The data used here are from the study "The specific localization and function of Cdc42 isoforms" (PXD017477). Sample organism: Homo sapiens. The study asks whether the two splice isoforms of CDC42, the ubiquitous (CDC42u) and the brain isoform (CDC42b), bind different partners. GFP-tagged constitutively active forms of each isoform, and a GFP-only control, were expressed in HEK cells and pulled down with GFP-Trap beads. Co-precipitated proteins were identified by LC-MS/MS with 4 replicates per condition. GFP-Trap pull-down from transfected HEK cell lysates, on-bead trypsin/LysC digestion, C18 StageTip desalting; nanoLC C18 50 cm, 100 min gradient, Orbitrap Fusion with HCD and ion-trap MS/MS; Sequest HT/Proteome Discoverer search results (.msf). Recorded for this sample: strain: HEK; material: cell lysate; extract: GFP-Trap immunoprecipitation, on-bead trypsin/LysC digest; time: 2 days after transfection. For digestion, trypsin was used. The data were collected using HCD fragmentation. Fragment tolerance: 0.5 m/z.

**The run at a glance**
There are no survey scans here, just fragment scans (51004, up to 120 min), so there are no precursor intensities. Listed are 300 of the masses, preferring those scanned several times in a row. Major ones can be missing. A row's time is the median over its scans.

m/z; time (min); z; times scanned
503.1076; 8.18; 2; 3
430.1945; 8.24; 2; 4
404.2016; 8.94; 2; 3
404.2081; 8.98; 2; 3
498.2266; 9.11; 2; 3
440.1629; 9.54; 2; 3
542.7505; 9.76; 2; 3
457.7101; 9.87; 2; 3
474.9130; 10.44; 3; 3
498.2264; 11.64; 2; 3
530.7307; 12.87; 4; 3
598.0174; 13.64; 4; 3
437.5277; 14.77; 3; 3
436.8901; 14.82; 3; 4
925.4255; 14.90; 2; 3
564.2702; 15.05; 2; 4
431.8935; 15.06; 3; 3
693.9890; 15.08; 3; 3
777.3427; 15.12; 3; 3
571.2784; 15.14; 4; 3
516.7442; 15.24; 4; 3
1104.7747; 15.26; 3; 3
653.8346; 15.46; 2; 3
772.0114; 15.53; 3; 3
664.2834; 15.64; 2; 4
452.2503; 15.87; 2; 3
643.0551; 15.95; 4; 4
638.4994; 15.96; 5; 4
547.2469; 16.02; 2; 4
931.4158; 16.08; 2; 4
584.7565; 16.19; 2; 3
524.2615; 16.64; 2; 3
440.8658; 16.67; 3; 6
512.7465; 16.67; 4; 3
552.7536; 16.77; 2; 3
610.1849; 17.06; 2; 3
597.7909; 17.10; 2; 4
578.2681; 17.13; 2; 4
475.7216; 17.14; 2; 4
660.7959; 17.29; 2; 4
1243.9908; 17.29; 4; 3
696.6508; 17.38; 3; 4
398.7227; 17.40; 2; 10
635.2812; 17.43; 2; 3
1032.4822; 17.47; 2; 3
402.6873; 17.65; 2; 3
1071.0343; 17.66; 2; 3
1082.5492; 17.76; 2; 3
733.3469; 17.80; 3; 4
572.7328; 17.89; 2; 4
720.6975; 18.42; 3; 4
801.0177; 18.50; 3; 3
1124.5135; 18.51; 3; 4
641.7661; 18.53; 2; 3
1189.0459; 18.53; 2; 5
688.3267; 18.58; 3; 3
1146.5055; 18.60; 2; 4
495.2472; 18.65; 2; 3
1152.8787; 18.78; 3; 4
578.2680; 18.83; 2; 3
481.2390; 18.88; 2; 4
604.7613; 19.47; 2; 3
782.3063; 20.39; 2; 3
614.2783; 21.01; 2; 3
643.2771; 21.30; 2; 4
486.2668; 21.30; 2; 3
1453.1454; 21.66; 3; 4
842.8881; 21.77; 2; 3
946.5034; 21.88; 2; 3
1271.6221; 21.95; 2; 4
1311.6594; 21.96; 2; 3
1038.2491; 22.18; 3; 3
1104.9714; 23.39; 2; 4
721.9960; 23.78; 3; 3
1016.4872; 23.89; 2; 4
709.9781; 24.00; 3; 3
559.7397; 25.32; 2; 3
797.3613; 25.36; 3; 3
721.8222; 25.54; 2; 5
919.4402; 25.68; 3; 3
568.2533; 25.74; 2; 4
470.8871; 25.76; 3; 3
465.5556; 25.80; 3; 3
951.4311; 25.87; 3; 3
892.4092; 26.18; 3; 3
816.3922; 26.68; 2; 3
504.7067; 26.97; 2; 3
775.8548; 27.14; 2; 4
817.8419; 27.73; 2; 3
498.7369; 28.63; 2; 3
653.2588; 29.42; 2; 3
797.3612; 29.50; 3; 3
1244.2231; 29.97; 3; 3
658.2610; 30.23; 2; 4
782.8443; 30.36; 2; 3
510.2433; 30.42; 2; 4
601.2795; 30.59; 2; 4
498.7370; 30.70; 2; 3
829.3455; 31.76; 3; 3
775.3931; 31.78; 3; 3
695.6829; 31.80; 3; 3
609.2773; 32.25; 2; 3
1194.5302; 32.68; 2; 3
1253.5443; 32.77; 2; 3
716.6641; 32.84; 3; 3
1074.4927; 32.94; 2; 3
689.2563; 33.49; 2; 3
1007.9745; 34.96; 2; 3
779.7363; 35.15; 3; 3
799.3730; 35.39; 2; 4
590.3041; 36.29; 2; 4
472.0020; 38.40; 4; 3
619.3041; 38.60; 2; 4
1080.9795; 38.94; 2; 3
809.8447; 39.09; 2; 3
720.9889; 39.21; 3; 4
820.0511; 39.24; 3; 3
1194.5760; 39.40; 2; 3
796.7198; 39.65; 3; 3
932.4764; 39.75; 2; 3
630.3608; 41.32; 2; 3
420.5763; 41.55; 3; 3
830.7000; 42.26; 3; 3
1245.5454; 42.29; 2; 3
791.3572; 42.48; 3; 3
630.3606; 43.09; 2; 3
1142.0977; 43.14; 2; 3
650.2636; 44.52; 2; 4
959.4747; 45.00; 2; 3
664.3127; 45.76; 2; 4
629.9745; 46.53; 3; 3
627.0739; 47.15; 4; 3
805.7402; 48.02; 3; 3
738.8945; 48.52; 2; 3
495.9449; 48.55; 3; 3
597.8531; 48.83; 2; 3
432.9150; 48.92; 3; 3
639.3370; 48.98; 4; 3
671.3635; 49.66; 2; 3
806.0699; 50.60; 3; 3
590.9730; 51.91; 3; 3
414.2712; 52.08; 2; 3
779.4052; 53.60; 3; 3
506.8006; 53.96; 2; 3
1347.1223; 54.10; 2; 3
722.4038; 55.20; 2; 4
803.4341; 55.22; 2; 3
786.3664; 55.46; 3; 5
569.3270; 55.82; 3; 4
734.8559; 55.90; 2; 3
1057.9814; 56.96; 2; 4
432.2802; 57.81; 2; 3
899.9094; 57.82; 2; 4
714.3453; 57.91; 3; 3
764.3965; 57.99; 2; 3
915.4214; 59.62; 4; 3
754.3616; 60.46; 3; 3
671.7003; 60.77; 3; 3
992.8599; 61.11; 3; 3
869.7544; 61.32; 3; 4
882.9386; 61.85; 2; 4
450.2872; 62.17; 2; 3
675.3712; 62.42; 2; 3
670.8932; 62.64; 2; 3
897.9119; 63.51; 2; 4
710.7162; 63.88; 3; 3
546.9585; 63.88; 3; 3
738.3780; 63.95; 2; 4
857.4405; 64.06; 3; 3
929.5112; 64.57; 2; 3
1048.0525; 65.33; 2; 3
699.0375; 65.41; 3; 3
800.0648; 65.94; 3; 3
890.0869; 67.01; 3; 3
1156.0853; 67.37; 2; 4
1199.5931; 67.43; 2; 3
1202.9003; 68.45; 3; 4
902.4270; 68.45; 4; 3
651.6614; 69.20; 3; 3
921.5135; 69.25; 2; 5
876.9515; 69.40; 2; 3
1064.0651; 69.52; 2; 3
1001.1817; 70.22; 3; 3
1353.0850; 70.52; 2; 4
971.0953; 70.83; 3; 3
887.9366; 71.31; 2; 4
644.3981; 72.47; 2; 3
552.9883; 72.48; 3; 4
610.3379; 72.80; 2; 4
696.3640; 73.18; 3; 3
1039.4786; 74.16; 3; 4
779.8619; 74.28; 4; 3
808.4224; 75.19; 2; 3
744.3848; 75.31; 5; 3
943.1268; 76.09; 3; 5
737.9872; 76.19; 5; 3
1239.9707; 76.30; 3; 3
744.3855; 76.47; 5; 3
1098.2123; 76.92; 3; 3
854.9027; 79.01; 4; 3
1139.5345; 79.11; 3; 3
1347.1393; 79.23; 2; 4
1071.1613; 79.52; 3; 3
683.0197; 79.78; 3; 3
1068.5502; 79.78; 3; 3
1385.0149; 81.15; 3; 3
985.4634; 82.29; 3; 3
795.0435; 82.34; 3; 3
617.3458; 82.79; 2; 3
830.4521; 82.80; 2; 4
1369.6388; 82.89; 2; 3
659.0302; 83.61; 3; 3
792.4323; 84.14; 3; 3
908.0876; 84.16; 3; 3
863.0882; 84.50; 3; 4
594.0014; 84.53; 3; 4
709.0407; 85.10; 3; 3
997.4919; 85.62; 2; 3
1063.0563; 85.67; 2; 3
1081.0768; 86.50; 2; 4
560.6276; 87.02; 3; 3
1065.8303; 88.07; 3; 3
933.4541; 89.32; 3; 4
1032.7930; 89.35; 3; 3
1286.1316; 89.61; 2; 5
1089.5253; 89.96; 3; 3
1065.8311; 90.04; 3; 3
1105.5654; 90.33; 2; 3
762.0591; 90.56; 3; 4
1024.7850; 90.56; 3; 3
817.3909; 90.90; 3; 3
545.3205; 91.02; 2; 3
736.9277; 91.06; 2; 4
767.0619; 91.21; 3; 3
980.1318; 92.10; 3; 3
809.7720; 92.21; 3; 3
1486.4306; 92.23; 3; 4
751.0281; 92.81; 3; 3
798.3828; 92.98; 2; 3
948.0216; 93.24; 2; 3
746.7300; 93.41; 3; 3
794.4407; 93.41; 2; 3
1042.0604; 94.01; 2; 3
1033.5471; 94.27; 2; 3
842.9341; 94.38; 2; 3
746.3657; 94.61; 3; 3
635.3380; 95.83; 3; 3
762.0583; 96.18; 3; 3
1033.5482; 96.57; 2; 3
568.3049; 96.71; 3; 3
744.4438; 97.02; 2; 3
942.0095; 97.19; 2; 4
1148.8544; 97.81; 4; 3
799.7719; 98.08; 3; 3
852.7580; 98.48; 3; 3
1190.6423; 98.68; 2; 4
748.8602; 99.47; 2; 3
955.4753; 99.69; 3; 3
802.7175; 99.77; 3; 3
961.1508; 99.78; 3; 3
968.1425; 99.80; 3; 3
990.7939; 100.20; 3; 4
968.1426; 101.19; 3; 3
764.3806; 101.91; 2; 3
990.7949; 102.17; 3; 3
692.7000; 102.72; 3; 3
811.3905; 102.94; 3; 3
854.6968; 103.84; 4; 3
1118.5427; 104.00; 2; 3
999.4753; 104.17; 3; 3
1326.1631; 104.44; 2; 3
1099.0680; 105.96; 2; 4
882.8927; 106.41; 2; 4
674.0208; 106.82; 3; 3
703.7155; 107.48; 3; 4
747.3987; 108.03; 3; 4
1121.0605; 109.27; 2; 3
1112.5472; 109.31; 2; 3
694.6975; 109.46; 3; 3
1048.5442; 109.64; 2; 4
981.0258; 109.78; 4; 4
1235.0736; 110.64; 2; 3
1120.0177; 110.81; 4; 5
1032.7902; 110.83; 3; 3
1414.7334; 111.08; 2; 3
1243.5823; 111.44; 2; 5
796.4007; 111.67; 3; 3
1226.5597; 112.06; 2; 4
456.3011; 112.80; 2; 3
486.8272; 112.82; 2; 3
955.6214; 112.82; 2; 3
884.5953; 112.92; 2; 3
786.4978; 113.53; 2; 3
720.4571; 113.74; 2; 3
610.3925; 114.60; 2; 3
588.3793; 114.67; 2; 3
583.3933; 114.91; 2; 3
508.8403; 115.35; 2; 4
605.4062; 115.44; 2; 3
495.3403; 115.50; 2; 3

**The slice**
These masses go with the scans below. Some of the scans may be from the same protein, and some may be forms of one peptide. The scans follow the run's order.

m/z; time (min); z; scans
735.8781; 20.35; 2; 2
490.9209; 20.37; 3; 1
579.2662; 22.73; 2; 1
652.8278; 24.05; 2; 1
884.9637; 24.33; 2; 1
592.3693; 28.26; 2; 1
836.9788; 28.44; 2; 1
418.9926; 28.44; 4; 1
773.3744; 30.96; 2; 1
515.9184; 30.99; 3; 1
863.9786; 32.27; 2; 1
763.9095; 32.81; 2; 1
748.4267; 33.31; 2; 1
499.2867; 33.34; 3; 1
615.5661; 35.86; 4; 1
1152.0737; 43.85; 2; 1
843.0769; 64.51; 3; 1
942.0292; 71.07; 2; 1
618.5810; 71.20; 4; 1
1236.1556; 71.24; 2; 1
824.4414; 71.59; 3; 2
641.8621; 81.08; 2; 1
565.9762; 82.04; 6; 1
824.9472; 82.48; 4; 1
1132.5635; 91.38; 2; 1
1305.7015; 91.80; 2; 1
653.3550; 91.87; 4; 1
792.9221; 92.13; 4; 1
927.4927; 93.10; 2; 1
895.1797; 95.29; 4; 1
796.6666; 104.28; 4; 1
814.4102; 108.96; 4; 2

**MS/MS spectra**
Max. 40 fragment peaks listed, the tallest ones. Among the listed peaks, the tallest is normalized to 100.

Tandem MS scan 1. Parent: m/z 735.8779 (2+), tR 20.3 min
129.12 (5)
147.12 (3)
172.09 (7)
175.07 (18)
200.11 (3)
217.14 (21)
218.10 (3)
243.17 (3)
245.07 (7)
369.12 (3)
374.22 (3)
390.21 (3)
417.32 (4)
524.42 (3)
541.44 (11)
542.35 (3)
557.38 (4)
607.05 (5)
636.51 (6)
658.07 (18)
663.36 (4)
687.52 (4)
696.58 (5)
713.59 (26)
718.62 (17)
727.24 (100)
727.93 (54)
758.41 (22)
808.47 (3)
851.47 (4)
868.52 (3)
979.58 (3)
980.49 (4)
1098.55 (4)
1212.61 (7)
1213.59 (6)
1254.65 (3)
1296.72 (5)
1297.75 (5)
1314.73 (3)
Peptide: QACTAQTPEPLRR, strong, 90%
Protein: Ras GTPase-activating-like protein IQGAP3 (IQGAP3, Q86VI3)
Annotation: precursor-H2O 2+ = 727.24, y1 = 175.07, y4 = 541.44, a2 = 172.09, y11 2+ = 636.51, b12 = 1296.72, y7-NH3 = 851.47, b7-NH3 = 687.52, b2 = 200.11, y8-NH3 = 979.58, y4-NH3 = 524.42, y4 13C = 542.35, y11-NH3 = 1254.65, y7 = 868.52

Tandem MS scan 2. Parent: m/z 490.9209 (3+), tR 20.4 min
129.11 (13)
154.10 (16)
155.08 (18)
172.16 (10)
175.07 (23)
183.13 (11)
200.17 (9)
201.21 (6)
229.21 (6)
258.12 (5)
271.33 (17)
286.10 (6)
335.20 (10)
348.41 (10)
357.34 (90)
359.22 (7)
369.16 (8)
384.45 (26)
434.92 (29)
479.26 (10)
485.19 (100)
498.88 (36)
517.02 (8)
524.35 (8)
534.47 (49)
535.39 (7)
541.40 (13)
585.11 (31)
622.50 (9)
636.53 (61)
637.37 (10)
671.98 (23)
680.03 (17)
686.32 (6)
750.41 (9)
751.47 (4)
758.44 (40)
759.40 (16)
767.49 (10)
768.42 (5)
The same neutral mass as scan 1, at another charge and at about the same time. Shared peaks include scan 1's b2, y1, y4 and y11 2+.
Peptide: QACTAQTPEPLRR, strong, 90%
Protein: Ras GTPase-activating-like protein IQGAP3 (IQGAP3, Q86VI3)
Annotation: precursor-H2O 3+ = 485.19, y11 2+ = 636.53, y9 2+ = 534.47, y8 2+ = 498.88, y10 2+ = 585.11, y7 2+ = 434.92, y6 2+ = 384.45, y12 2+ = 671.98, y1 = 175.07, y4 2+ = 271.33, y4 = 541.40, b2-NH3 = 183.13, y6 = 767.49, a2 = 172.16, y6-NH3 = 750.41, b2 = 200.17, y4-NH3 = 524.35, b7-H2O = 686.32, b3-NH3 = 286.10, y6 13C = 768.42, y6-NH3 13C = 751.47

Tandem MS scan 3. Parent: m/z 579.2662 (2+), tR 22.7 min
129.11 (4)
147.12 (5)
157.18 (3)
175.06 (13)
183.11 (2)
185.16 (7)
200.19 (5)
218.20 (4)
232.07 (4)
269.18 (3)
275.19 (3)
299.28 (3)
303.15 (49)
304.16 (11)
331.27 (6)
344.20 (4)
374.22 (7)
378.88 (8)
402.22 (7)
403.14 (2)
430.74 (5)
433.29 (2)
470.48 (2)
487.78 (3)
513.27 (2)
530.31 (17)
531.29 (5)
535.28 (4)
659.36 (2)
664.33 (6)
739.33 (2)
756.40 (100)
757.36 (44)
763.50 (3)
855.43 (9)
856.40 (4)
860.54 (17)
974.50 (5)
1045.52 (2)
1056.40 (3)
Peptide: ACQVPEPEER, strong, 90%
Protein: Ras GTPase-activating-like protein IQGAP3 (IQGAP3, Q86VI3)
Annotation: y6 = 756.40, b3 = 303.15, y6 13C = 757.36, y4 = 530.31, b2 or y1 = 175.06, y2 = 304.16, y7 = 855.43, y6 2+ = 378.88, b4 = 402.22, a4 = 374.22, a2 = 147.12, y4 13C = 531.29, y7 13C = 856.40, a3 = 275.19, y4-NH3 = 513.27, y3 = 433.29, y5 = 659.36, y6-NH3 = 739.33, b4 13C = 403.14

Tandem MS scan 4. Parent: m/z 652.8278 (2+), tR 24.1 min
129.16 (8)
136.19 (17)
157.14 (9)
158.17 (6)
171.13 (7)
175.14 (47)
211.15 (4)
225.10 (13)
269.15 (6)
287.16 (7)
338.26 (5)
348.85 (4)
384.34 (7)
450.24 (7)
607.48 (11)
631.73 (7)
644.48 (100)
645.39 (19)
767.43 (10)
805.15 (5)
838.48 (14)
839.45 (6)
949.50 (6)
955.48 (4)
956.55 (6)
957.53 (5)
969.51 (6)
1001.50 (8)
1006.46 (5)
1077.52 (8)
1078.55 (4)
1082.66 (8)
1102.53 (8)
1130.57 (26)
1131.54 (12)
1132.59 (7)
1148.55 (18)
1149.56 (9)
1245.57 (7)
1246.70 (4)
Peptide: RAAGPGWAAYER, very strong, 99%
Protein: Ras GTPase-activating-like protein IQGAP3 (IQGAP3, Q86VI3)
Annotation: y1 = 175.14, b11 = 1130.57, y11 = 1148.55, Y immonium = 136.19, b9 = 838.48, b8 = 767.43, y1-H2O = 157.14, y11 13C = 1149.56, a11 = 1102.53, b10 = 1001.50, a1 = 129.16, y10 = 1077.52, y2-NH3 = 287.16, y3-NH3 = 450.24, b8 2+ = 384.34, y8 = 949.50, b9 13C = 839.45, b4-H2O = 338.26, y9 = 1006.46, y10 13C = 1078.55, b2-NH3 = 211.15, b7 2+ = 348.85

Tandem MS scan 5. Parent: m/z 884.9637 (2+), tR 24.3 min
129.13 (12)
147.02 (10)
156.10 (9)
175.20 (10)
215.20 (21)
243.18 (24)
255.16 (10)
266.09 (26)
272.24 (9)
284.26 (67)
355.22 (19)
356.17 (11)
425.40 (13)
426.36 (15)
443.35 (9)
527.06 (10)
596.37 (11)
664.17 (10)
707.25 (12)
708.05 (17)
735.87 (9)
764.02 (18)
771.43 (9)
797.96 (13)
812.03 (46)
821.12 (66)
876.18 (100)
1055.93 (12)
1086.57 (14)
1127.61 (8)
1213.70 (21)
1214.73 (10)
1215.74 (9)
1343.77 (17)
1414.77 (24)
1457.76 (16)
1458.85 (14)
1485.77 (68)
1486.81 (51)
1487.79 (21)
Peptide: EILSLSASREQEAAHK, very strong, 99%
Protein: Ras GTPase-activating-like protein IQGAP3 (IQGAP3, Q86VI3)
Annotation: precursor-H2O 2+ = 876.18, b14 = 1485.77, y2 = 284.26, b14 13C = 1486.81, b15 2+ = 812.03, b13 = 1414.77, b2 = 243.18, a2 = 215.20, y11 = 1213.70, y3 = 355.22, y14 2+ = 764.02, b12 = 1343.77, a14 = 1457.76, y4 = 426.36, b10 = 1086.57, b4-H2O = 425.40, y1-H2O = 129.13, b11 = 1214.73, y1 = 147.02, y12 2+ = 664.17, b4 = 443.35, b11 13C = 1215.74

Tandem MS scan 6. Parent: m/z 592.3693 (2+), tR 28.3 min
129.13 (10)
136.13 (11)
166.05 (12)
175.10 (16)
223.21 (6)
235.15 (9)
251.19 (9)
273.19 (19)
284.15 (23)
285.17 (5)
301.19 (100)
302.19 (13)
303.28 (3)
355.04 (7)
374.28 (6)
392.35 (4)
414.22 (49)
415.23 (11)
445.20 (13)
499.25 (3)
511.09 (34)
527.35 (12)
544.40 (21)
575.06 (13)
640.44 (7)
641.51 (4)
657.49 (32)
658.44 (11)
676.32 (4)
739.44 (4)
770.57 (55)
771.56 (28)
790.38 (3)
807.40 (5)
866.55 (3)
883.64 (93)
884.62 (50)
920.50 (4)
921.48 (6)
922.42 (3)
Peptide: YHLLLVAAKR, very strong, 99%
Protein: Ras GTPase-activating-like protein IQGAP3 (IQGAP3, Q86VI3)
Annotation: b2 = 301.19, y8 = 883.64, y7 = 770.57, y8 13C = 884.62, b3 = 414.22, y9 2+ = 511.09, y6 = 657.49, y7 13C = 771.56, b2-NH3 = 284.15, y5 = 544.40, a2 = 273.19, y1 = 175.10, y4 = 445.20, b4 = 527.35, b3 13C = 415.23, y6 13C = 658.44, y3 = 374.28, b6 = 739.44, y2 = 303.28, a4 = 499.25, y8-NH3 = 866.55

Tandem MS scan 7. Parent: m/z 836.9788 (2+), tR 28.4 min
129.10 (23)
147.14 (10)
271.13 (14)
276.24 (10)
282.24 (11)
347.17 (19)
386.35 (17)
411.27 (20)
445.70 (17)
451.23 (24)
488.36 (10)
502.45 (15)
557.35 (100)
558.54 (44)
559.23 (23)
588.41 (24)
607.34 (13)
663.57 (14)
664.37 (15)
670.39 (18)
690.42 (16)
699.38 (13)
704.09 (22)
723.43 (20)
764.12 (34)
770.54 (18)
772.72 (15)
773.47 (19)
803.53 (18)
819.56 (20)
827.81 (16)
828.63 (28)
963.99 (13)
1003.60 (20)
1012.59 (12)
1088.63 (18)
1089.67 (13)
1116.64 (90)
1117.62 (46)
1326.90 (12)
Peptide: HRSLTAHSLLPLAEK, very strong, 99%
Protein: Ras GTPase-activating-like protein IQGAP3 (IQGAP3, Q86VI3)
Annotation: y5 = 557.35, b10 = 1116.64, b10 13C = 1117.62, y5 13C = 558.54, b14 2+ = 764.12, y1-H2O = 129.10, b9 = 1003.60, y3 = 347.17, y6 = 670.39, a10 = 1088.63, b7 = 803.53, b8 2+ = 445.70, y13 2+ or b13-H2O 2+ = 690.42, precursor-H2O 2+ = 827.81, b9 2+ = 502.45, b13 2+ = 699.38, b11 2+ = 607.34, b12 = 1326.90, y2 or b2-H2O = 276.24, y1 = 147.14

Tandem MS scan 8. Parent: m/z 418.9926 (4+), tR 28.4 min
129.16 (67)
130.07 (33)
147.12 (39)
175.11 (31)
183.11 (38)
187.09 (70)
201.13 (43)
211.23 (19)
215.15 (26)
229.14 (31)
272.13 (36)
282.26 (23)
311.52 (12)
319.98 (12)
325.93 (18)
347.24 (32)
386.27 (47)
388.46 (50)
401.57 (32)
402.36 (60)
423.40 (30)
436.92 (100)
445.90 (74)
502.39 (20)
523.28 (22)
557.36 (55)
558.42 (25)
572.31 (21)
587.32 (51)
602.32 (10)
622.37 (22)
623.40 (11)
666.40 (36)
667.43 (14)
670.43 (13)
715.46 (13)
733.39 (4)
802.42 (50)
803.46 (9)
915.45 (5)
The same neutral mass as scan 7, in a different charge state and at about the same time. Shared peaks include scan 7's b8 2+, b9 2+, y1, y3, y5 and y6.
Peptide: HRSLTAHSLLPLAEK, very strong, 99%
Protein: Ras GTPase-activating-like protein IQGAP3 (IQGAP3, Q86VI3)
Annotation: b8 2+ = 445.90, y1-H2O = 129.16, b7 2+ = 402.36, y5 = 557.36, y1 = 147.12, b6 = 666.40, y3 = 347.24, y5 13C = 558.42, b9 2+ = 502.39, b6 13C = 667.43, y6 = 670.43

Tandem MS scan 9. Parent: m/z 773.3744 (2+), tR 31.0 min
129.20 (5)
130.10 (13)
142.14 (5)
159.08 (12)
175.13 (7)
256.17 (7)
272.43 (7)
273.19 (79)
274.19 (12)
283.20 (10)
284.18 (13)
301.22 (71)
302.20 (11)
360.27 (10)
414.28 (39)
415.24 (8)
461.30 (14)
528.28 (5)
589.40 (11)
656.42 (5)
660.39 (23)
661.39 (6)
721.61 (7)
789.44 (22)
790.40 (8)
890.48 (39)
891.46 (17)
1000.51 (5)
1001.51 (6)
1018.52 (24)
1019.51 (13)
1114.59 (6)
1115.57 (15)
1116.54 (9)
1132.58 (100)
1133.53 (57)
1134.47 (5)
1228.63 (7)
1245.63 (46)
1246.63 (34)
Peptide: NWINQTEAQTGQR, very strong, 99%
Protein: Ras GTPase-activating-like protein IQGAP3 (IQGAP3, Q86VI3)
Annotation: y10 = 1132.58, a2 = 273.19, b2 = 301.22, y10 13C = 1133.53, y11 = 1245.63, b3 = 414.28, y8 = 890.48, y11 13C = 1246.63, y9 = 1018.52, y6 = 660.39, y7 = 789.44, y8 13C = 891.46, y10-NH3 = 1115.57, y4 = 461.30, b2-NH3 = 284.18, y9 13C = 1019.51, W immonium = 159.08, y5 = 589.40, b2-H2O = 283.20, y3 = 360.27, y10-NH3 13C = 1116.54, b3 13C = 415.24, y7 13C = 790.40, y11-NH3 = 1228.63, y1 = 175.13, y9-NH3 = 1001.51, y10-H2O = 1114.59, y6 13C = 661.39, b4 = 528.28, y9-H2O = 1000.51, b5 = 656.42

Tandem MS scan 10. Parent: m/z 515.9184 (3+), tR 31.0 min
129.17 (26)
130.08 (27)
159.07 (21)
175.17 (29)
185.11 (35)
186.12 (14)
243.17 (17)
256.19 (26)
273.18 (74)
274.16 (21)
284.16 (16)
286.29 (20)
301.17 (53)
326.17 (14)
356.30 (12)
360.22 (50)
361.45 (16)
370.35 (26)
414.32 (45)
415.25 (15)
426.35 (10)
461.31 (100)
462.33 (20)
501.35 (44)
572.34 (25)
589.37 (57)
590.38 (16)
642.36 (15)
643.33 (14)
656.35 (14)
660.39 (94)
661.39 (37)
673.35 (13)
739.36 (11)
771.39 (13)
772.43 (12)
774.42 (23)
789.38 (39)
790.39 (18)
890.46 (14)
The same neutral mass as scan 9, in a different charge state and at about the same time. Shared peaks include that scan's b5, y1, y3, y4, y5, y6, y7 and y8.
Peptide: NWINQTEAQTGQR, very strong, 99%
Protein: Ras GTPase-activating-like protein IQGAP3 (IQGAP3, Q86VI3)
Annotation: y4 = 461.31, y6 = 660.39, a2 = 273.18, y5 = 589.37, b2 = 301.17, y3 = 360.22, b3 = 414.32, y7 = 789.38, y6 13C = 661.39, y1 = 175.17, b6-H2O 2+ = 370.35, y5-NH3 = 572.34, W immonium = 159.07, y4 13C = 462.33, y7 13C = 790.39, y5 13C = 590.38, b2-NH3 = 284.16, b3 13C = 415.25, y6-H2O = 642.36, y8 = 890.46, b5 = 656.35, y7-H2O = 771.39, b6-H2O = 739.36

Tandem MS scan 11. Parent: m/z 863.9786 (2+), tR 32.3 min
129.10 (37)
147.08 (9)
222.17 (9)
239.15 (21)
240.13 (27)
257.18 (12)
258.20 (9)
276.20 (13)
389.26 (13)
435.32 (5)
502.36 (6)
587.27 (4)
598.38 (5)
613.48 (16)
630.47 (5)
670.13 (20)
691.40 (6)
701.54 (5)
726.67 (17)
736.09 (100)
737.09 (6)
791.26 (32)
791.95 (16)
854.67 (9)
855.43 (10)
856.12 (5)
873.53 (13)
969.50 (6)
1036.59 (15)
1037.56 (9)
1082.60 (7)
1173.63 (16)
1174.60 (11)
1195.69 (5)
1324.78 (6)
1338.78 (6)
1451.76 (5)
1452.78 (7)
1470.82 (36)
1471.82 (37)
Peptide: KQPSLHYTAAQLLEK, very strong, 99%
Protein: Ras GTPase-activating-like protein IQGAP3 (IQGAP3, Q86VI3)
Annotation: y13 2+ = 736.09, y1-H2O = 129.10, y13 13C = 1471.82, y13 = 1470.82, b14 2+ or y14-H2O 2+ = 791.26, b2-NH3 = 240.13, b2-H2O = 239.15, b12 2+ = 670.13, b13 2+ = 726.67, y10 = 1173.63, b11 2+ or y5-NH3 = 613.48, y9 = 1036.59, y8 = 873.53, y2 = 276.20, y3 = 389.26, b2 = 257.18, y10 13C = 1174.60, y9 13C = 1037.56, y1 = 147.08, y13-H2O = 1452.78, b6 = 691.40, b12 = 1338.78, y4 = 502.36, b13 = 1451.76, y6 = 701.54, y5 = 630.47, y10 2+ = 587.27

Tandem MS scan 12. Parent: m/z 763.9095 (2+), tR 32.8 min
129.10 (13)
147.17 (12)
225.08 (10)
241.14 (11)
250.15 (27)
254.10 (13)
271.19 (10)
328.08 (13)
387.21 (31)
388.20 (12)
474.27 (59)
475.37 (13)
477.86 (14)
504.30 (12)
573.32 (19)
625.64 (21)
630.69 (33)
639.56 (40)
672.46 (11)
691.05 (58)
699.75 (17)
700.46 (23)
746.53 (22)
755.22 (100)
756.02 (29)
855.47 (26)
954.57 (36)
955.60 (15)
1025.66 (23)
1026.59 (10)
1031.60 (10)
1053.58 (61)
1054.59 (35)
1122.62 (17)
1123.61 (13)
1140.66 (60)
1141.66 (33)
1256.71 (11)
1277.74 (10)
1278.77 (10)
Peptide: NRITLQEVVSHCK, strong, 90%
Protein: Ras GTPase-activating-like protein IQGAP3 (IQGAP3, Q86VI3)
Annotation: precursor-H2O 2+ = 755.22, b9 = 1053.58, b10 = 1140.66, y4 = 474.27, b12 2+ = 691.05, b11 2+ = 639.56, b8 = 954.57, b9 13C = 1054.59, b10 13C = 1141.66, y3 = 387.21, y2 = 250.15, b7 = 855.47, y5 = 573.32, b10-H2O = 1122.62, b8 13C = 955.60, b8 2+ = 477.86, y4 13C = 475.37, y1-H2O = 129.10, b2-NH3 = 254.10, y1 = 147.17, y6 = 672.46, y11 = 1256.71, b11 = 1277.74, b2 = 271.19, b11 13C = 1278.77

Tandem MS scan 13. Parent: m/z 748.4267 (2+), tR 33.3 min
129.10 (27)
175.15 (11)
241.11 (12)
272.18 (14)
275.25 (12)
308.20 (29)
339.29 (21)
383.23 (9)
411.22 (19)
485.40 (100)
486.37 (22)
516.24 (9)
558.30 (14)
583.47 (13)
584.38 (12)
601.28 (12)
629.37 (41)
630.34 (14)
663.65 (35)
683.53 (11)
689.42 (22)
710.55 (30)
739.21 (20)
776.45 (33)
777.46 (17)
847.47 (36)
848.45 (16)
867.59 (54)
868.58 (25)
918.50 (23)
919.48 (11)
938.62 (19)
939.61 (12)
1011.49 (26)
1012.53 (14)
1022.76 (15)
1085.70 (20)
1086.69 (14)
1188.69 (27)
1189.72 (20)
Peptide: LGHCFAPSVVPLKK, strong, 90%
Protein: Ras GTPase-activating-like protein IQGAP3 (IQGAP3, Q86VI3)
Annotation: y4 = 485.40, y8 = 867.59, b6 = 629.37, y12 2+ = 663.65, b3 = 308.20, y1-H2O = 129.10, y11 = 1188.69, b10 = 1011.49, y8 13C = 868.58, y4 13C = 486.37, y10 = 1085.70, y11 13C = 1189.72, b4 = 411.22, y9 = 938.62, b6 13C = 630.34, b5 = 558.30, b10 13C = 1012.53, y10 13C = 1086.69, y2 = 275.25, a6 = 601.28, y9 13C = 939.61, y6 = 683.53, a4 = 383.23

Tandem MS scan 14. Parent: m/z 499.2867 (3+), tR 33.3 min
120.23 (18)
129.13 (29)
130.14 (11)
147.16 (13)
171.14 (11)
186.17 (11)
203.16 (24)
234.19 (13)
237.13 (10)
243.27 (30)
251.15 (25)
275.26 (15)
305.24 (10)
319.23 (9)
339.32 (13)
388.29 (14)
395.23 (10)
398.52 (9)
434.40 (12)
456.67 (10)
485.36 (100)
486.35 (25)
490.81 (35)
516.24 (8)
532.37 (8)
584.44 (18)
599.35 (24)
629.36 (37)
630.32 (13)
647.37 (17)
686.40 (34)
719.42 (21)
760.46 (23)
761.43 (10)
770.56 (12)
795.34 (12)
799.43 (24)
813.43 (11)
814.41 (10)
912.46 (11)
Same neutral mass as scan 13, at another charge and at about the same time. Recurring here: that scan's b6, y2 and y4.
Peptide: LGHCFAPSVVPLKK, strong, 90%
Protein: Ras GTPase-activating-like protein IQGAP3 (IQGAP3, Q86VI3)
Annotation: y4 = 485.36, b6 = 629.36, y4 2+ = 243.27, y1-H2O = 129.13, y4 13C = 486.35, y5 = 584.44, F immonium = 120.23, y2 = 275.26, y3 = 388.29, b6 13C = 630.32, y1 = 147.16, y7 = 770.56, y8 2+ = 434.40, b2 = 171.14, b9 = 912.46, b8 = 813.43, b9 2+ = 456.67

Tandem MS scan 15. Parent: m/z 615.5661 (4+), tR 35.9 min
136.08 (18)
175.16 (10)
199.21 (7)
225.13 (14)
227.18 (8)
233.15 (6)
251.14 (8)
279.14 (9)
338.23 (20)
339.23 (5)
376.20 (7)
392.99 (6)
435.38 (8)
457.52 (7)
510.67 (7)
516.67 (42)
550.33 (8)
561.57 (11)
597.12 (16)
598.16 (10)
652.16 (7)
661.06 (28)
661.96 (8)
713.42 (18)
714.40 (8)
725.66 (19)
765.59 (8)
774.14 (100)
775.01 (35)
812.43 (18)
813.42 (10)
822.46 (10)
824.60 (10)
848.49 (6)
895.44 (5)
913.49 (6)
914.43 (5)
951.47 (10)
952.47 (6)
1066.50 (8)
Peptide: SHLPYDVTPEQALSHPEVQRR, very strong, 99%
Protein: Ras GTPase-activating-like protein IQGAP3 (IQGAP3, Q86VI3)
Annotation: y13 2+ = 774.14, y13 3+ = 516.67, y11 2+ or b12-H2O 2+ = 661.06, b3 = 338.23, y12 2+ = 725.66, Y immonium = 136.08, b7 = 812.43, b6 = 713.42, y10 2+ = 597.12, b2 = 225.13, y9 2+ or b10-H2O 2+ = 561.57, y14 2+ = 824.60, b7 13C = 813.42, b17 2+ = 951.47, y1 = 175.16, b4 = 435.38, b6 13C = 714.40, y14 3+ = 550.33, b8 2+ = 457.52, b8 = 913.49, b8-H2O = 895.44, b8 13C = 914.43

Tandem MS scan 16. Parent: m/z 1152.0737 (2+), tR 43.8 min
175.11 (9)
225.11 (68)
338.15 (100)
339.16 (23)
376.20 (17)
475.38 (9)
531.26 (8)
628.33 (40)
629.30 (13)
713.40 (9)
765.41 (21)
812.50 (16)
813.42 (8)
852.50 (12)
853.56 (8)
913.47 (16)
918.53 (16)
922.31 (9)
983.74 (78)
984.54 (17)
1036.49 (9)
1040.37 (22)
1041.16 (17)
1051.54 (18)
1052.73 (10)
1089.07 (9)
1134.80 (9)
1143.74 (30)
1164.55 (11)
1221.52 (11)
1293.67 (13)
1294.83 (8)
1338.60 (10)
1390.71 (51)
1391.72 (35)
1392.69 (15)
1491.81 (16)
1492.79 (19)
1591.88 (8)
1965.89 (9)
Relative to scan 15, this peptide measures about 156.10 Da lighter. Shared peaks include scan 15's b2, b3, b6, b7, b8 and y1.
Peptide: SHLPYDVTPEQALSHPEVQR, very strong, 99%
Protein: Ras GTPase-activating-like protein IQGAP3 (IQGAP3, Q86VI3)
Annotation: b3 = 338.15, y17 2+ = 983.74, b2 = 225.11, y12 = 1390.71, y5 = 628.33, y12 13C = 1391.72, y18 2+ = 1040.37, y6 = 765.41, b7 = 812.50, b8 = 913.47, y13 = 1491.81, y11 = 1293.67, y5 13C = 629.30, y7 = 852.50, y10 = 1164.55, b12 = 1338.60, y9 = 1036.49, b6 = 713.40, y17 = 1965.89, y1 = 175.11, y11 13C = 1294.83, b7 13C = 813.42, y4 = 531.26

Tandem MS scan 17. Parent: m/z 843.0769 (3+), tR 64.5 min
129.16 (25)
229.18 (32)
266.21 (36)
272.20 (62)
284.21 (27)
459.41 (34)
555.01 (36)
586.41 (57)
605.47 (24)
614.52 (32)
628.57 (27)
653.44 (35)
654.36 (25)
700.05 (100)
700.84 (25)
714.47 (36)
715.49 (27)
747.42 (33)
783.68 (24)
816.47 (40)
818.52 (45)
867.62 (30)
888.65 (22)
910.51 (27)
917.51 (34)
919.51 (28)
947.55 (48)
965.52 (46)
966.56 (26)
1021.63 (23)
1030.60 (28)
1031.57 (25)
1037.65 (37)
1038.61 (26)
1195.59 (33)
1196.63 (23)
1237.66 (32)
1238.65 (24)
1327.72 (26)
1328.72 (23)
Peptide: HQPANAQIGLMEGNTFCTTLQPR, strong, 90%
Protein: Transformation/transcription domain-associated protein (TRRAP, Q9Y4A5)
Annotation: y2 = 272.20, y8-H2O = 947.55, y8 = 965.52, y7 = 818.52, b2 = 266.21, b9 = 917.51, b9 2+ = 459.41, y22 2+ = 1195.59, b7 = 747.42, y11 = 1237.66, y5 = 614.52, b10 = 1030.60, y6 = 715.49, y8 13C = 966.56, y11 13C = 1238.65

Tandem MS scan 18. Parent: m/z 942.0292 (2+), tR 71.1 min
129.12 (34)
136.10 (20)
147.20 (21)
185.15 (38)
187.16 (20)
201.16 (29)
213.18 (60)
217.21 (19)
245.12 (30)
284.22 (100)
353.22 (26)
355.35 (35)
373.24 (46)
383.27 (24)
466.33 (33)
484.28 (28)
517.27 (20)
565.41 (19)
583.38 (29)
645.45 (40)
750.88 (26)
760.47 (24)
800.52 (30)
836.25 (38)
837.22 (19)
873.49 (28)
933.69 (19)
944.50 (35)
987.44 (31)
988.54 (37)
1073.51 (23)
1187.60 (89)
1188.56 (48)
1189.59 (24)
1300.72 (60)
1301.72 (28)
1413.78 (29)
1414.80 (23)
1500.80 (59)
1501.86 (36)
Peptide: VLAVSLINEALDKGSPEK, very strong, 99%
Protein: Ras GTPase-activating-like protein IQGAP3 (IQGAP3, Q86VI3)
Annotation: b3 = 284.22, y11 = 1187.60, b2 = 213.18, y12 = 1300.72, y14 = 1500.80, y11 13C = 1188.56, y3 = 373.24, y6 = 645.45, y16 2+ = 836.25, a2 = 185.15, y14 13C = 1501.86, y9 = 944.50, y1-H2O = 129.12, y15 2+ = 800.52, y13 = 1413.78, b6 = 583.38, y8 = 873.49, y12 13C = 1301.72, y14 2+ = 750.88, y7 = 760.47, b4 = 383.27, y10 = 1073.51, y13 13C = 1414.80, y1 = 147.20, y5 = 517.27, b6-H2O = 565.41

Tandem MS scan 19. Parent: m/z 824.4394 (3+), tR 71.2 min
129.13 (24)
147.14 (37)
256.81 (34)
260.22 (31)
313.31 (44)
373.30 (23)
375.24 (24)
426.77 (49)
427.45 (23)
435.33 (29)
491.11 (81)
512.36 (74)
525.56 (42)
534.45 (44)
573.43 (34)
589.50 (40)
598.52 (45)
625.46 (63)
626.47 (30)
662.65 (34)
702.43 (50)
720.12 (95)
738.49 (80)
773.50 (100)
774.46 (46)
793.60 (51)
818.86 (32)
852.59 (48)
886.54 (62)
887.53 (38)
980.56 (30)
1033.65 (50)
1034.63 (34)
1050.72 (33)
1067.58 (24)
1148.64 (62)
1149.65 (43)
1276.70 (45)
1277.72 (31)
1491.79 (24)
Peptide: RFAHLLNQSQQDFLAEAELLK, very strong, 99%
Protein: Ras GTPase-activating-like protein IQGAP3 (IQGAP3, Q86VI3)
Annotation: y7 = 773.50, b12 2+ = 720.12, b8 2+ = 491.11, b6 = 738.49, b4 = 512.36, b5 = 625.46, y8 = 886.54, y10 = 1148.64, b13 2+ = 793.60, y6 = 702.43, y9 = 1033.65, b7 2+ = 426.77, b7 = 852.59, y7 13C = 774.46, b10 2+ = 598.52, y11 = 1276.70, b5 2+ = 313.31, b9 2+ = 534.45, y10 13C = 1149.65, b10-H2O 2+ = 589.50, y8 13C = 887.53, y1 = 147.14, y9 13C = 1034.63, b4 2+ = 256.81, b11 2+ = 662.65, y5 = 573.43, precursor-H2O 3+ = 818.86, y11 13C = 1277.72, y2 = 260.22, b5 13C = 626.47, b8 or y17 2+ = 980.56, a1 or y1-H2O = 129.13, b9 = 1067.58, y13 = 1491.79, b3 = 375.24, y3 = 373.30

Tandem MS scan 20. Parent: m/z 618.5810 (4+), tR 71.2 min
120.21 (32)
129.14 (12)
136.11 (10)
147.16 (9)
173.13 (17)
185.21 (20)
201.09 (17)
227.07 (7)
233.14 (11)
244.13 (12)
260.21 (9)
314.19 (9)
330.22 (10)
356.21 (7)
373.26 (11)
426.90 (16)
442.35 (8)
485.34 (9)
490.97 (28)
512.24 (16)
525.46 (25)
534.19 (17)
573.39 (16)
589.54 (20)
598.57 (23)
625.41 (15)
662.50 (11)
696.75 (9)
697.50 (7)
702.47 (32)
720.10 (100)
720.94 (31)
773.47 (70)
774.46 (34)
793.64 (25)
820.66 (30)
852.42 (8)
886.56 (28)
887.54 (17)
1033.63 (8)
The same neutral mass as scan 19, in a different charge state and at about the same time. The peaks in common include that scan's y1, y2, y3, y5, y6, y7, y8 and y9.
Peptide: RFAHLLNQSQQDFLAEAELLK, very strong, 99%
Protein: Ras GTPase-activating-like protein IQGAP3 (IQGAP3, Q86VI3)
Annotation: b12 2+ = 720.10, y7 = 773.47, y7 13C = 774.46, y6 = 702.47, F immonium = 120.21, y8 = 886.56, b8 2+ = 490.97, b13 2+ = 793.64, b10 2+ = 598.57, b10-H2O 2+ = 589.54, y8 13C = 887.54, b9 2+ = 534.19, y5 = 573.39, b7 2+ = 426.90, b4 = 512.24, b5 = 625.41, a1 or y1-H2O = 129.14, b11 2+ = 662.50, y3 = 373.26, y4-NH3 = 485.34, y1 = 147.16, y2 = 260.21, y9 = 1033.63, b7 = 852.42, y3-NH3 = 356.21

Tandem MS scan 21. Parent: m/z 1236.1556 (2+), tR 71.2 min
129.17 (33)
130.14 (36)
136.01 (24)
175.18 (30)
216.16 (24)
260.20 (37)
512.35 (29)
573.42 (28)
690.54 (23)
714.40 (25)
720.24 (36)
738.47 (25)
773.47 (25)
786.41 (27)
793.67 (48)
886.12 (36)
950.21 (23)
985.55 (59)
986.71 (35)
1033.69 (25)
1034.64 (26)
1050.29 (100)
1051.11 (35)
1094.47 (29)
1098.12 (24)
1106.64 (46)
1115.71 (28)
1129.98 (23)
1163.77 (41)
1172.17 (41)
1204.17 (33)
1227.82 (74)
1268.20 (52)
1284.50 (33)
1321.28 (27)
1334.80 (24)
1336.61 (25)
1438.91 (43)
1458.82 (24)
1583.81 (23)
Same neutral mass as scan 19, in a different charge state and at about the same time. The peaks in common include that scan's b4, b6, b13 2+, y2, y5, y7 and y9.
Peptide: RFAHLLNQSQQDFLAEAELLK, strong, 90%
Protein: Ras GTPase-activating-like protein IQGAP3 (IQGAP3, Q86VI3)
Annotation: b18 2+ = 1050.29, b17 2+ = 985.55, b13 2+ = 793.67, b19 2+ = 1106.64, b12 = 1438.91, y2 = 260.20, y1-NH3 = 130.14, a1 = 129.17, b4 = 512.35, y5 = 573.42, y9 = 1033.69, y7 = 773.47, b6 = 738.47, b16 2+ = 950.21

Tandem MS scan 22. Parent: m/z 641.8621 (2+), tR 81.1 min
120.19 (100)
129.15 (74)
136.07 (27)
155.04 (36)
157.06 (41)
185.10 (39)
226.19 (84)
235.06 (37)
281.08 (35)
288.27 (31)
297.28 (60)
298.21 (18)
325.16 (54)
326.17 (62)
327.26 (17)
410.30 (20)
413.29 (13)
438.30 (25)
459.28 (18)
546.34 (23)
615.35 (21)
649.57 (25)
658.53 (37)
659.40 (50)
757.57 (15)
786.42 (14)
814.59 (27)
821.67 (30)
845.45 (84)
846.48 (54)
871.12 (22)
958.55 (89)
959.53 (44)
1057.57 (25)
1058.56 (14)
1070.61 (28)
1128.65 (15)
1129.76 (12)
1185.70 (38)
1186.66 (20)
Peptide: PGAVLWLEEIR, very strong, 99%
Protein: Ras GTPase-activating-like protein IQGAP3 (IQGAP3, Q86VI3)
Annotation: y7 = 958.55, y6 = 845.45, b3 = 226.19, y6 13C = 846.48, b4 = 325.16, y5 = 659.40, y7 13C = 959.53, y1-H2O = 157.06, y10 = 1185.70, b2 = 155.04, y2 = 288.27, b5 = 438.30, y8 = 1057.57, y4 = 546.34, a5 = 410.30, y10 13C = 1186.66, y9 = 1128.65, y8 13C = 1058.56, y9 13C = 1129.76

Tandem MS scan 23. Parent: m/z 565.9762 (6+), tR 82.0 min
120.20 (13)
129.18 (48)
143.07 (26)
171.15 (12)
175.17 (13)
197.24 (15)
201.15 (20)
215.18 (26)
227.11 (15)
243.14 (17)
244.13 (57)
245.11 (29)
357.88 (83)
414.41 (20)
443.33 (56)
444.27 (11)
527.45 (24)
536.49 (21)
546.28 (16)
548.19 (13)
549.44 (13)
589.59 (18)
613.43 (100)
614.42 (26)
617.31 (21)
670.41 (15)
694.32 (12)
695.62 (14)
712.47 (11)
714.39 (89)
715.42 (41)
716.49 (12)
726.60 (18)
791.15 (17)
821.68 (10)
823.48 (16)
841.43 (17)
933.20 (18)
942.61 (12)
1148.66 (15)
Peptide: KQPSLHYTAAQLLEKGVLVEIEDLPASHFR picked at isotope +1, strong, 95%
Protein: Ras GTPase-activating-like protein IQGAP3 (IQGAP3, Q86VI3)
Annotation: b11 2+ = 613.43, y6 = 714.39, y6 2+ = 357.88, b2 2+ = 129.18, y6 13C = 715.42, y9 2+ or b5-H2O = 536.49, y5 = 617.31, y7 2+ = 414.41, b16 3+ = 589.59, b17 2+ = 933.20, b13 2+ = 726.60, b14 2+ = 791.15, y15 2+ = 841.43, y4 = 546.28, y1 = 175.17, F immonium = 120.20, y8 = 942.61

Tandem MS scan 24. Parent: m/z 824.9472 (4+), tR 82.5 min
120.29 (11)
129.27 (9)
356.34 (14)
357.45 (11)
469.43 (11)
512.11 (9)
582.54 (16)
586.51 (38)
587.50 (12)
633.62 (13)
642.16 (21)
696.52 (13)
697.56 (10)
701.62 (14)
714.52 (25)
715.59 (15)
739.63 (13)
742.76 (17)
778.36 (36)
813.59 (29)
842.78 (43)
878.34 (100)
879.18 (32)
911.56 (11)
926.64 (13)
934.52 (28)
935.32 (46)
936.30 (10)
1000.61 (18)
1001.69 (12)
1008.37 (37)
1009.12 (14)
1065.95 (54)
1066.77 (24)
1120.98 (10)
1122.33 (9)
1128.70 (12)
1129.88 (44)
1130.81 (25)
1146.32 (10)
Peptide: FAHLLNQSQQDFLAEAELLKLQEEVVRK, very strong, 99%
Protein: Ras GTPase-activating-like protein IQGAP3 (IQGAP3, Q86VI3)
Annotation: y15 2+ = 878.34, y18 2+ = 1065.95, y19 2+ = 1129.88, y14 2+ = 842.78, y17 2+ = 1008.37, y13 2+ = 778.36, y16 2+ = 934.52, b11 2+ = 642.16, y8 = 1000.61, y12 2+ = 742.76, b5 = 582.54, b3 = 356.34, b6 = 696.52, y8 13C = 1001.69, y9 = 1128.70, b4 = 469.43, F immonium = 120.29, b8 = 911.56, y19-H2O 2+ = 1120.98, y1-H2O = 129.27

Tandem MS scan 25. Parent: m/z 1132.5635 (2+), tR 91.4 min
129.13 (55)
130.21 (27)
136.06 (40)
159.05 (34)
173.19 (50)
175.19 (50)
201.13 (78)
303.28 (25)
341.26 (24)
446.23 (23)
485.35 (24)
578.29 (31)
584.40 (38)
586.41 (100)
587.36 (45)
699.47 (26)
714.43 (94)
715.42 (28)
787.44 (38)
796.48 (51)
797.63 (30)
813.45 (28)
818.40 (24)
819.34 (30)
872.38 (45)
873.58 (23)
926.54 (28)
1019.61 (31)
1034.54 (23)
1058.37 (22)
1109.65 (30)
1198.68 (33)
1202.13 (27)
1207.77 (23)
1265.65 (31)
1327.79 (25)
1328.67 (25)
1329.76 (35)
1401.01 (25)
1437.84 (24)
Peptide: unassigned

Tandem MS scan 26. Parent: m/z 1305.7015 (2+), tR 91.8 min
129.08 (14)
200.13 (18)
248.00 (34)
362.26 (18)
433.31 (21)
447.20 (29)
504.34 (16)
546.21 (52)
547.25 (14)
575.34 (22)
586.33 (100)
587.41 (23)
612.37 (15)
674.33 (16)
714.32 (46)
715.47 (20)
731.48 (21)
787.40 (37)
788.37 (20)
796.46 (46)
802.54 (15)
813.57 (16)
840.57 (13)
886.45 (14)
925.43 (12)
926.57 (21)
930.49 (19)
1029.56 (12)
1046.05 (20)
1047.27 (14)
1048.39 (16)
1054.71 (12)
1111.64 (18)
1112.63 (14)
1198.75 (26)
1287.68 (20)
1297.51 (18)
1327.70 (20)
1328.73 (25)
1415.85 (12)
Peptide: AQELGLVELLEKEEVQAGVAAANTK, very strong, 99%
Protein: Ras GTPase-activating-like protein IQGAP3 (IQGAP3, Q86VI3)
Annotation: y8-NH3 = 714.32, y2 = 248.00, y6 = 575.34, y4 = 433.31, y8 = 731.48, y13 = 1287.68, y8-NH3 13C = 715.47, y10 = 930.49, b2 = 200.13, y3 = 362.26, y5 = 504.34, y7 = 674.33, y9 = 802.54, b6 = 612.37, y1-H2O = 129.08, b8 = 840.57, y11 = 1029.56, y14 = 1415.85

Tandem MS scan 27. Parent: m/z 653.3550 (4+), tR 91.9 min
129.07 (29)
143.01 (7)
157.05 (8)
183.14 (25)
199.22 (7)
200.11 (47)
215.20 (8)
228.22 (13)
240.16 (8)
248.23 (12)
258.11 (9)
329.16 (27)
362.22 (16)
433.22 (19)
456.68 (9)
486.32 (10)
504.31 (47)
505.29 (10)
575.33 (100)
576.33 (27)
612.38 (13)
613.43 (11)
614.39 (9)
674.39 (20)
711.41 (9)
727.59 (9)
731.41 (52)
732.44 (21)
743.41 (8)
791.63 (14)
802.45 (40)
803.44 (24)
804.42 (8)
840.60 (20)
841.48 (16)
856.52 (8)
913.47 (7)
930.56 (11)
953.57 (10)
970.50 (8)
Same neutral mass as scan 26, in a different charge state and at about the same time. Shared peaks include scan 26's y3, y4, y5, y6, y7, y8, y9 and y10.
Peptide: AQELGLVELLEKEEVQAGVAAANTK, very strong, 99%
Protein: Ras GTPase-activating-like protein IQGAP3 (IQGAP3, Q86VI3)
Annotation: y6 = 575.33, y8 = 731.41, b2 = 200.11, y5 = 504.31, y9 = 802.45, y1-H2O = 129.07, y6 13C = 576.33, b3 = 329.16, b2-NH3 = 183.14, y9 13C = 803.44, y8 13C = 732.44, y7 = 674.39, b8 = 840.60, y4 = 433.22, y3 = 362.22, b14 2+ = 791.63, b6 = 612.38, y2 = 248.23, y10 = 930.56, y5-H2O = 486.32, b9 = 953.57, y5 13C = 505.29, b7 = 711.41, y10-NH3 = 913.47

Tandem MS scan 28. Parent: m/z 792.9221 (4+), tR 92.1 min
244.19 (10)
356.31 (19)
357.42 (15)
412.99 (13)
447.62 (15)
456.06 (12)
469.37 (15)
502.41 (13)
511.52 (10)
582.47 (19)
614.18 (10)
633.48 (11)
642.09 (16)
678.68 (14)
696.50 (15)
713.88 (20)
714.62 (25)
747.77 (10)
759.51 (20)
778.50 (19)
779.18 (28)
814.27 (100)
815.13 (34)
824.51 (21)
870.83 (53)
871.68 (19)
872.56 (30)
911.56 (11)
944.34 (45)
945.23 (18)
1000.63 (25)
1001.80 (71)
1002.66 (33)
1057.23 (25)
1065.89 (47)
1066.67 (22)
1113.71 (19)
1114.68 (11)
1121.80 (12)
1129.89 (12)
Relative to scan 24, the neutral mass is about 128.10 Da lighter. Shared peaks include that scan's b4, b5, b6, b8 and b11 2+. Moved by the same mass, divided by the ion's charge: that scan's y8 to 872.56 (y7 here), y9 to 1000.63 (y8 here), y12 2+ to 678.68 (y11 2+ here), y14 2+ to 778.50 (y13 2+ here), y15 2+ to 814.27 (y14 2+ here).
Peptide: FAHLLNQSQQDFLAEAELLKLQEEVVR, very strong, 99%
Protein: Ras GTPase-activating-like protein IQGAP3 (IQGAP3, Q86VI3)
Annotation: y14 2+ = 814.27, y17 2+ = 1001.80, y15 2+ = 870.83, y18 2+ = 1065.89, y16 2+ = 944.34, y7 = 872.56, y8 = 1000.63, b7 = 824.51, y6 = 759.51, b3 or y3-NH3 = 356.31, y13 2+ = 778.50, b5 = 582.47, y9 = 1113.71, b11 2+ = 642.09, b4 = 469.37, b6 = 696.50, y11 2+ = 678.68, y4 = 502.41, b7 2+ = 412.99, y19 2+ = 1129.89, y9 13C = 1114.68, b8 = 911.56, y10 2+ = 614.18

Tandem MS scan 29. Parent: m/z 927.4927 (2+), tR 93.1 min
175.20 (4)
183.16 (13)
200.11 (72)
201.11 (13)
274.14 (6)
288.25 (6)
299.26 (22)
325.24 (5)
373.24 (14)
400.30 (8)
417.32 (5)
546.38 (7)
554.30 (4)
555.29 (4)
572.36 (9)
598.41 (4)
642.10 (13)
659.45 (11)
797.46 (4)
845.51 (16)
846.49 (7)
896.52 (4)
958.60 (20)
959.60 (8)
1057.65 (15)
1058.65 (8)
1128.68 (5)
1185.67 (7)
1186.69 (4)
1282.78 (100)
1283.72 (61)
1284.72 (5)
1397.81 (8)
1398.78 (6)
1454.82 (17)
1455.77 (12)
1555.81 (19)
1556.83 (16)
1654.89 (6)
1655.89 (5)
Relative to scan 22, this peptide measures about 571.26 Da heavier. The peaks in common include that scan's y2, y4, y5, y6, y7, y8, y9 and y10. Moved by the same mass: that scan's b3 to 797.46 (b9 here), b4 to 896.52 (b10 here).
Peptide: AQVTGDPGAVLWLEEIR, very strong, 99%
Protein: Ras GTPase-activating-like protein IQGAP3 (IQGAP3, Q86VI3)
Annotation: y11 = 1282.78, b2 = 200.11, y11 13C = 1283.72, b3 = 299.26, y7 = 958.60, y14 = 1555.81, y13 = 1454.82, y14 13C = 1556.83, y6 = 845.51, y8 = 1057.65, y11 2+ = 642.10, b2-NH3 = 183.16, y13 13C = 1455.77, y5 = 659.45, b6 = 572.36, y12 = 1397.81, b4 = 400.30, y7 13C = 959.60, y8 13C = 1058.65, y4 = 546.38, y10 = 1185.67, y6 13C = 846.49, y15 = 1654.89, y2 = 288.25, y12 13C = 1398.78, y9 = 1128.68, y15 13C = 1655.89, y3 = 417.32, b6-NH3 = 555.29, y10 13C = 1186.69, y1 = 175.20, b10 = 896.52, b9 = 797.46, b6-H2O = 554.30

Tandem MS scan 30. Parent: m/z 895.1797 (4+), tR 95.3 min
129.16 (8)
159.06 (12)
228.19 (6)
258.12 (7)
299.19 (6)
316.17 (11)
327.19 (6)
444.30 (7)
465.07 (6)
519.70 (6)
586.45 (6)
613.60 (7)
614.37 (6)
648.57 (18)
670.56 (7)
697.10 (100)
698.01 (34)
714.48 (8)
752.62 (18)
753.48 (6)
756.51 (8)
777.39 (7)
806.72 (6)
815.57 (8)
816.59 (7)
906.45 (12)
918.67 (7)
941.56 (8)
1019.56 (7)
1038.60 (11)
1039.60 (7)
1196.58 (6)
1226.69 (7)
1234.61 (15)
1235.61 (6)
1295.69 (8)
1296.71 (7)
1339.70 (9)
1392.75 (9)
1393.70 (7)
Peptide: DGTAYYFHLQTFQGIWEQPPGCPLNTSHLTR, strong, 90%
Protein: Ras GTPase-activating-like protein IQGAP3 (IQGAP3, Q86VI3)
Annotation: y13 2+ = 697.10, y12 2+ = 648.57, W immonium = 159.06, y9 = 1038.60, y13 = 1392.75, b14 2+ = 815.57, y12 = 1295.69, y8 = 941.56, y6 = 714.48, y12 13C = 1296.71, y13 13C = 1393.70, y2-H2O = 258.12, y16 2+ = 918.67, y9 13C = 1039.60, b4-H2O = 327.19, b10 = 1196.58

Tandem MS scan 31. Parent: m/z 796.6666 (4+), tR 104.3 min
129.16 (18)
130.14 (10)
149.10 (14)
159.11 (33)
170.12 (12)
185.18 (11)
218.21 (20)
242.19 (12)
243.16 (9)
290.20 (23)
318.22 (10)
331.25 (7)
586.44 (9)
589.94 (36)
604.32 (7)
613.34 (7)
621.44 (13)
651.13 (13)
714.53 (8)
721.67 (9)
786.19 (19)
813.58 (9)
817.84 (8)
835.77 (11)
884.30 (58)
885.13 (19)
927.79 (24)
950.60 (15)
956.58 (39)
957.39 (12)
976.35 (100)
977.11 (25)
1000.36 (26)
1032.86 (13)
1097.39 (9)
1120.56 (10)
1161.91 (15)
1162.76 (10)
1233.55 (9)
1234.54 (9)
Peptide: WMEACLKEELPSPVELEESLRNGVLLAK, strong, 90%
Protein: Ras GTPase-activating-like protein IQGAP3 (IQGAP3, Q86VI3)
Annotation: y18 2+ = 976.35, y16 2+ = 884.30, y26 3+ = 956.58, y16 3+ = 589.94, W immonium = 159.11, y17 2+ = 927.79, a2 = 290.20, y2 = 218.21, y14 2+ = 786.19, y1-H2O = 129.16, y21 2+ = 1161.91, y19 2+ = 1032.86, b5 = 621.44, y18 3+ = 651.13, y15 2+ = 835.77, b9 = 1120.56, b2 = 318.22, b10 = 1233.55, y13 2+ = 721.67, y20 2+ = 1097.39, b10 13C = 1234.54, y22 3+ = 817.84, y7 = 714.53, y3 = 331.25, b5-NH3 = 604.32

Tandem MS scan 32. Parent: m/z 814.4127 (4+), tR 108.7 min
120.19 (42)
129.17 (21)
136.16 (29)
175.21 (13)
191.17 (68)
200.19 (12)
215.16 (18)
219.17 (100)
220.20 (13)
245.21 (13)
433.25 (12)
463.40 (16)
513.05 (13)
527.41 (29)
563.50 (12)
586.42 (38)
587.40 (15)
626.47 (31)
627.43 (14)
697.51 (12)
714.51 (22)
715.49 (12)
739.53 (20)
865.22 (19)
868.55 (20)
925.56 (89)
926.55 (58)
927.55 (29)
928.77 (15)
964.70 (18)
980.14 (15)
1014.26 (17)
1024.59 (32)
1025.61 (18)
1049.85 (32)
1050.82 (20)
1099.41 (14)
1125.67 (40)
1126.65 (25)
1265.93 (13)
Peptide: FAVDEYSDMVAVAKPMVYITVGELVNTHR, very strong, 99%
Protein: Ras GTPase-activating-like protein IQGAP3 (IQGAP3, Q86VI3)
Annotation: b2 = 219.17, y8 = 925.56, a2 = 191.17, y8 13C = 926.55, F immonium = 120.19, y10 = 1125.67, y19 2+ = 1049.85, y9 = 1024.59, y5 = 626.47, Y immonium = 136.16, y4 = 527.41, y10 13C = 1126.65, y6 = 739.53, y7 = 868.55, y15 2+ = 865.22, y17 2+ = 964.70, y9 13C = 1025.61, y18 2+ = 1014.26, y8 2+ = 463.40, y26 3+ = 980.14, y5 13C = 627.43, y20 2+ = 1099.41, y23 2+ = 1265.93, y9 2+ = 513.05, y1 = 175.21, y10 2+ = 563.50, b4 = 433.25

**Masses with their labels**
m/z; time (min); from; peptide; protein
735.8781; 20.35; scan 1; QACTAQTPEPLRR; IQGAP3
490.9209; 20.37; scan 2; QACTAQTPEPLRR; IQGAP3
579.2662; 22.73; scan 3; ACQVPEPEER; IQGAP3
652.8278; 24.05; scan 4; RAAGPGWAAYER; IQGAP3
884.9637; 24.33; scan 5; EILSLSASREQEAAHK; IQGAP3
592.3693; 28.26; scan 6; YHLLLVAAKR; IQGAP3
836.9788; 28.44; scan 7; HRSLTAHSLLPLAEK; IQGAP3
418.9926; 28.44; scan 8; HRSLTAHSLLPLAEK; IQGAP3
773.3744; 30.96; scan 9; NWINQTEAQTGQR; IQGAP3
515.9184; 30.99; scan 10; NWINQTEAQTGQR; IQGAP3
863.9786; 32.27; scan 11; KQPSLHYTAAQLLEK; IQGAP3
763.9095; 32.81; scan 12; NRITLQEVVSHCK; IQGAP3
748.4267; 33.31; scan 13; LGHCFAPSVVPLKK; IQGAP3
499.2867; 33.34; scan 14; LGHCFAPSVVPLKK; IQGAP3
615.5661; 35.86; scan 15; SHLPYDVTPEQALSHPEVQRR; IQGAP3
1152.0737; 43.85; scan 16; SHLPYDVTPEQALSHPEVQR; IQGAP3
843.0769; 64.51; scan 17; HQPANAQIGLMEGNTFCTTLQPR; TRRAP
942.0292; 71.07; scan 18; VLAVSLINEALDKGSPEK; IQGAP3
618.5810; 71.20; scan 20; RFAHLLNQSQQDFLAEAELLK; IQGAP3
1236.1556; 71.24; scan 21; RFAHLLNQSQQDFLAEAELLK; IQGAP3
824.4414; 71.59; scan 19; RFAHLLNQSQQDFLAEAELLK; IQGAP3
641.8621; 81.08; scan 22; PGAVLWLEEIR; IQGAP3
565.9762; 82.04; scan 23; KQPSLHYTAAQLLEKGVLVEIEDLPASHFR picked at isotope +1; IQGAP3
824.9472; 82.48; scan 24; FAHLLNQSQQDFLAEAELLKLQEEVVRK; IQGAP3
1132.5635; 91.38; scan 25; unknown; -
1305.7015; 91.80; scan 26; AQELGLVELLEKEEVQAGVAAANTK; IQGAP3
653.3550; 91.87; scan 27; AQELGLVELLEKEEVQAGVAAANTK; IQGAP3
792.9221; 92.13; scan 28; FAHLLNQSQQDFLAEAELLKLQEEVVR; IQGAP3
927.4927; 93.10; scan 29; AQVTGDPGAVLWLEEIR; IQGAP3
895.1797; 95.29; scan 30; DGTAYYFHLQTFQGIWEQPPGCPLNTSHLTR; IQGAP3
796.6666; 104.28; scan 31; WMEACLKEELPSPVELEESLRNGVLLAK; IQGAP3
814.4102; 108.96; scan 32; FAVDEYSDMVAVAKPMVYITVGELVNTHR; IQGAP3

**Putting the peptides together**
- Scans 1, 2, 3, 4, 5, 6, 7, 8, 9, 10, 11, 12, 13, 14, 15, 16, 18, 19, 20, 21, 22, 23, 24, 26, 27, 28, 29, 30, 31 and 32: 23 peptides of Ras GTPase-activating-like protein IQGAP3 (IQGAP3, Q86VI3). These scans cover residues 4-15, 43-84, 346-370, 525-542, 565-574, 577-593, 677-707, 856-884, 908-920, 1081-1114, 1253-1291, 1387-1402, 1409-1436 and 1531-1560 of its 1631 residues.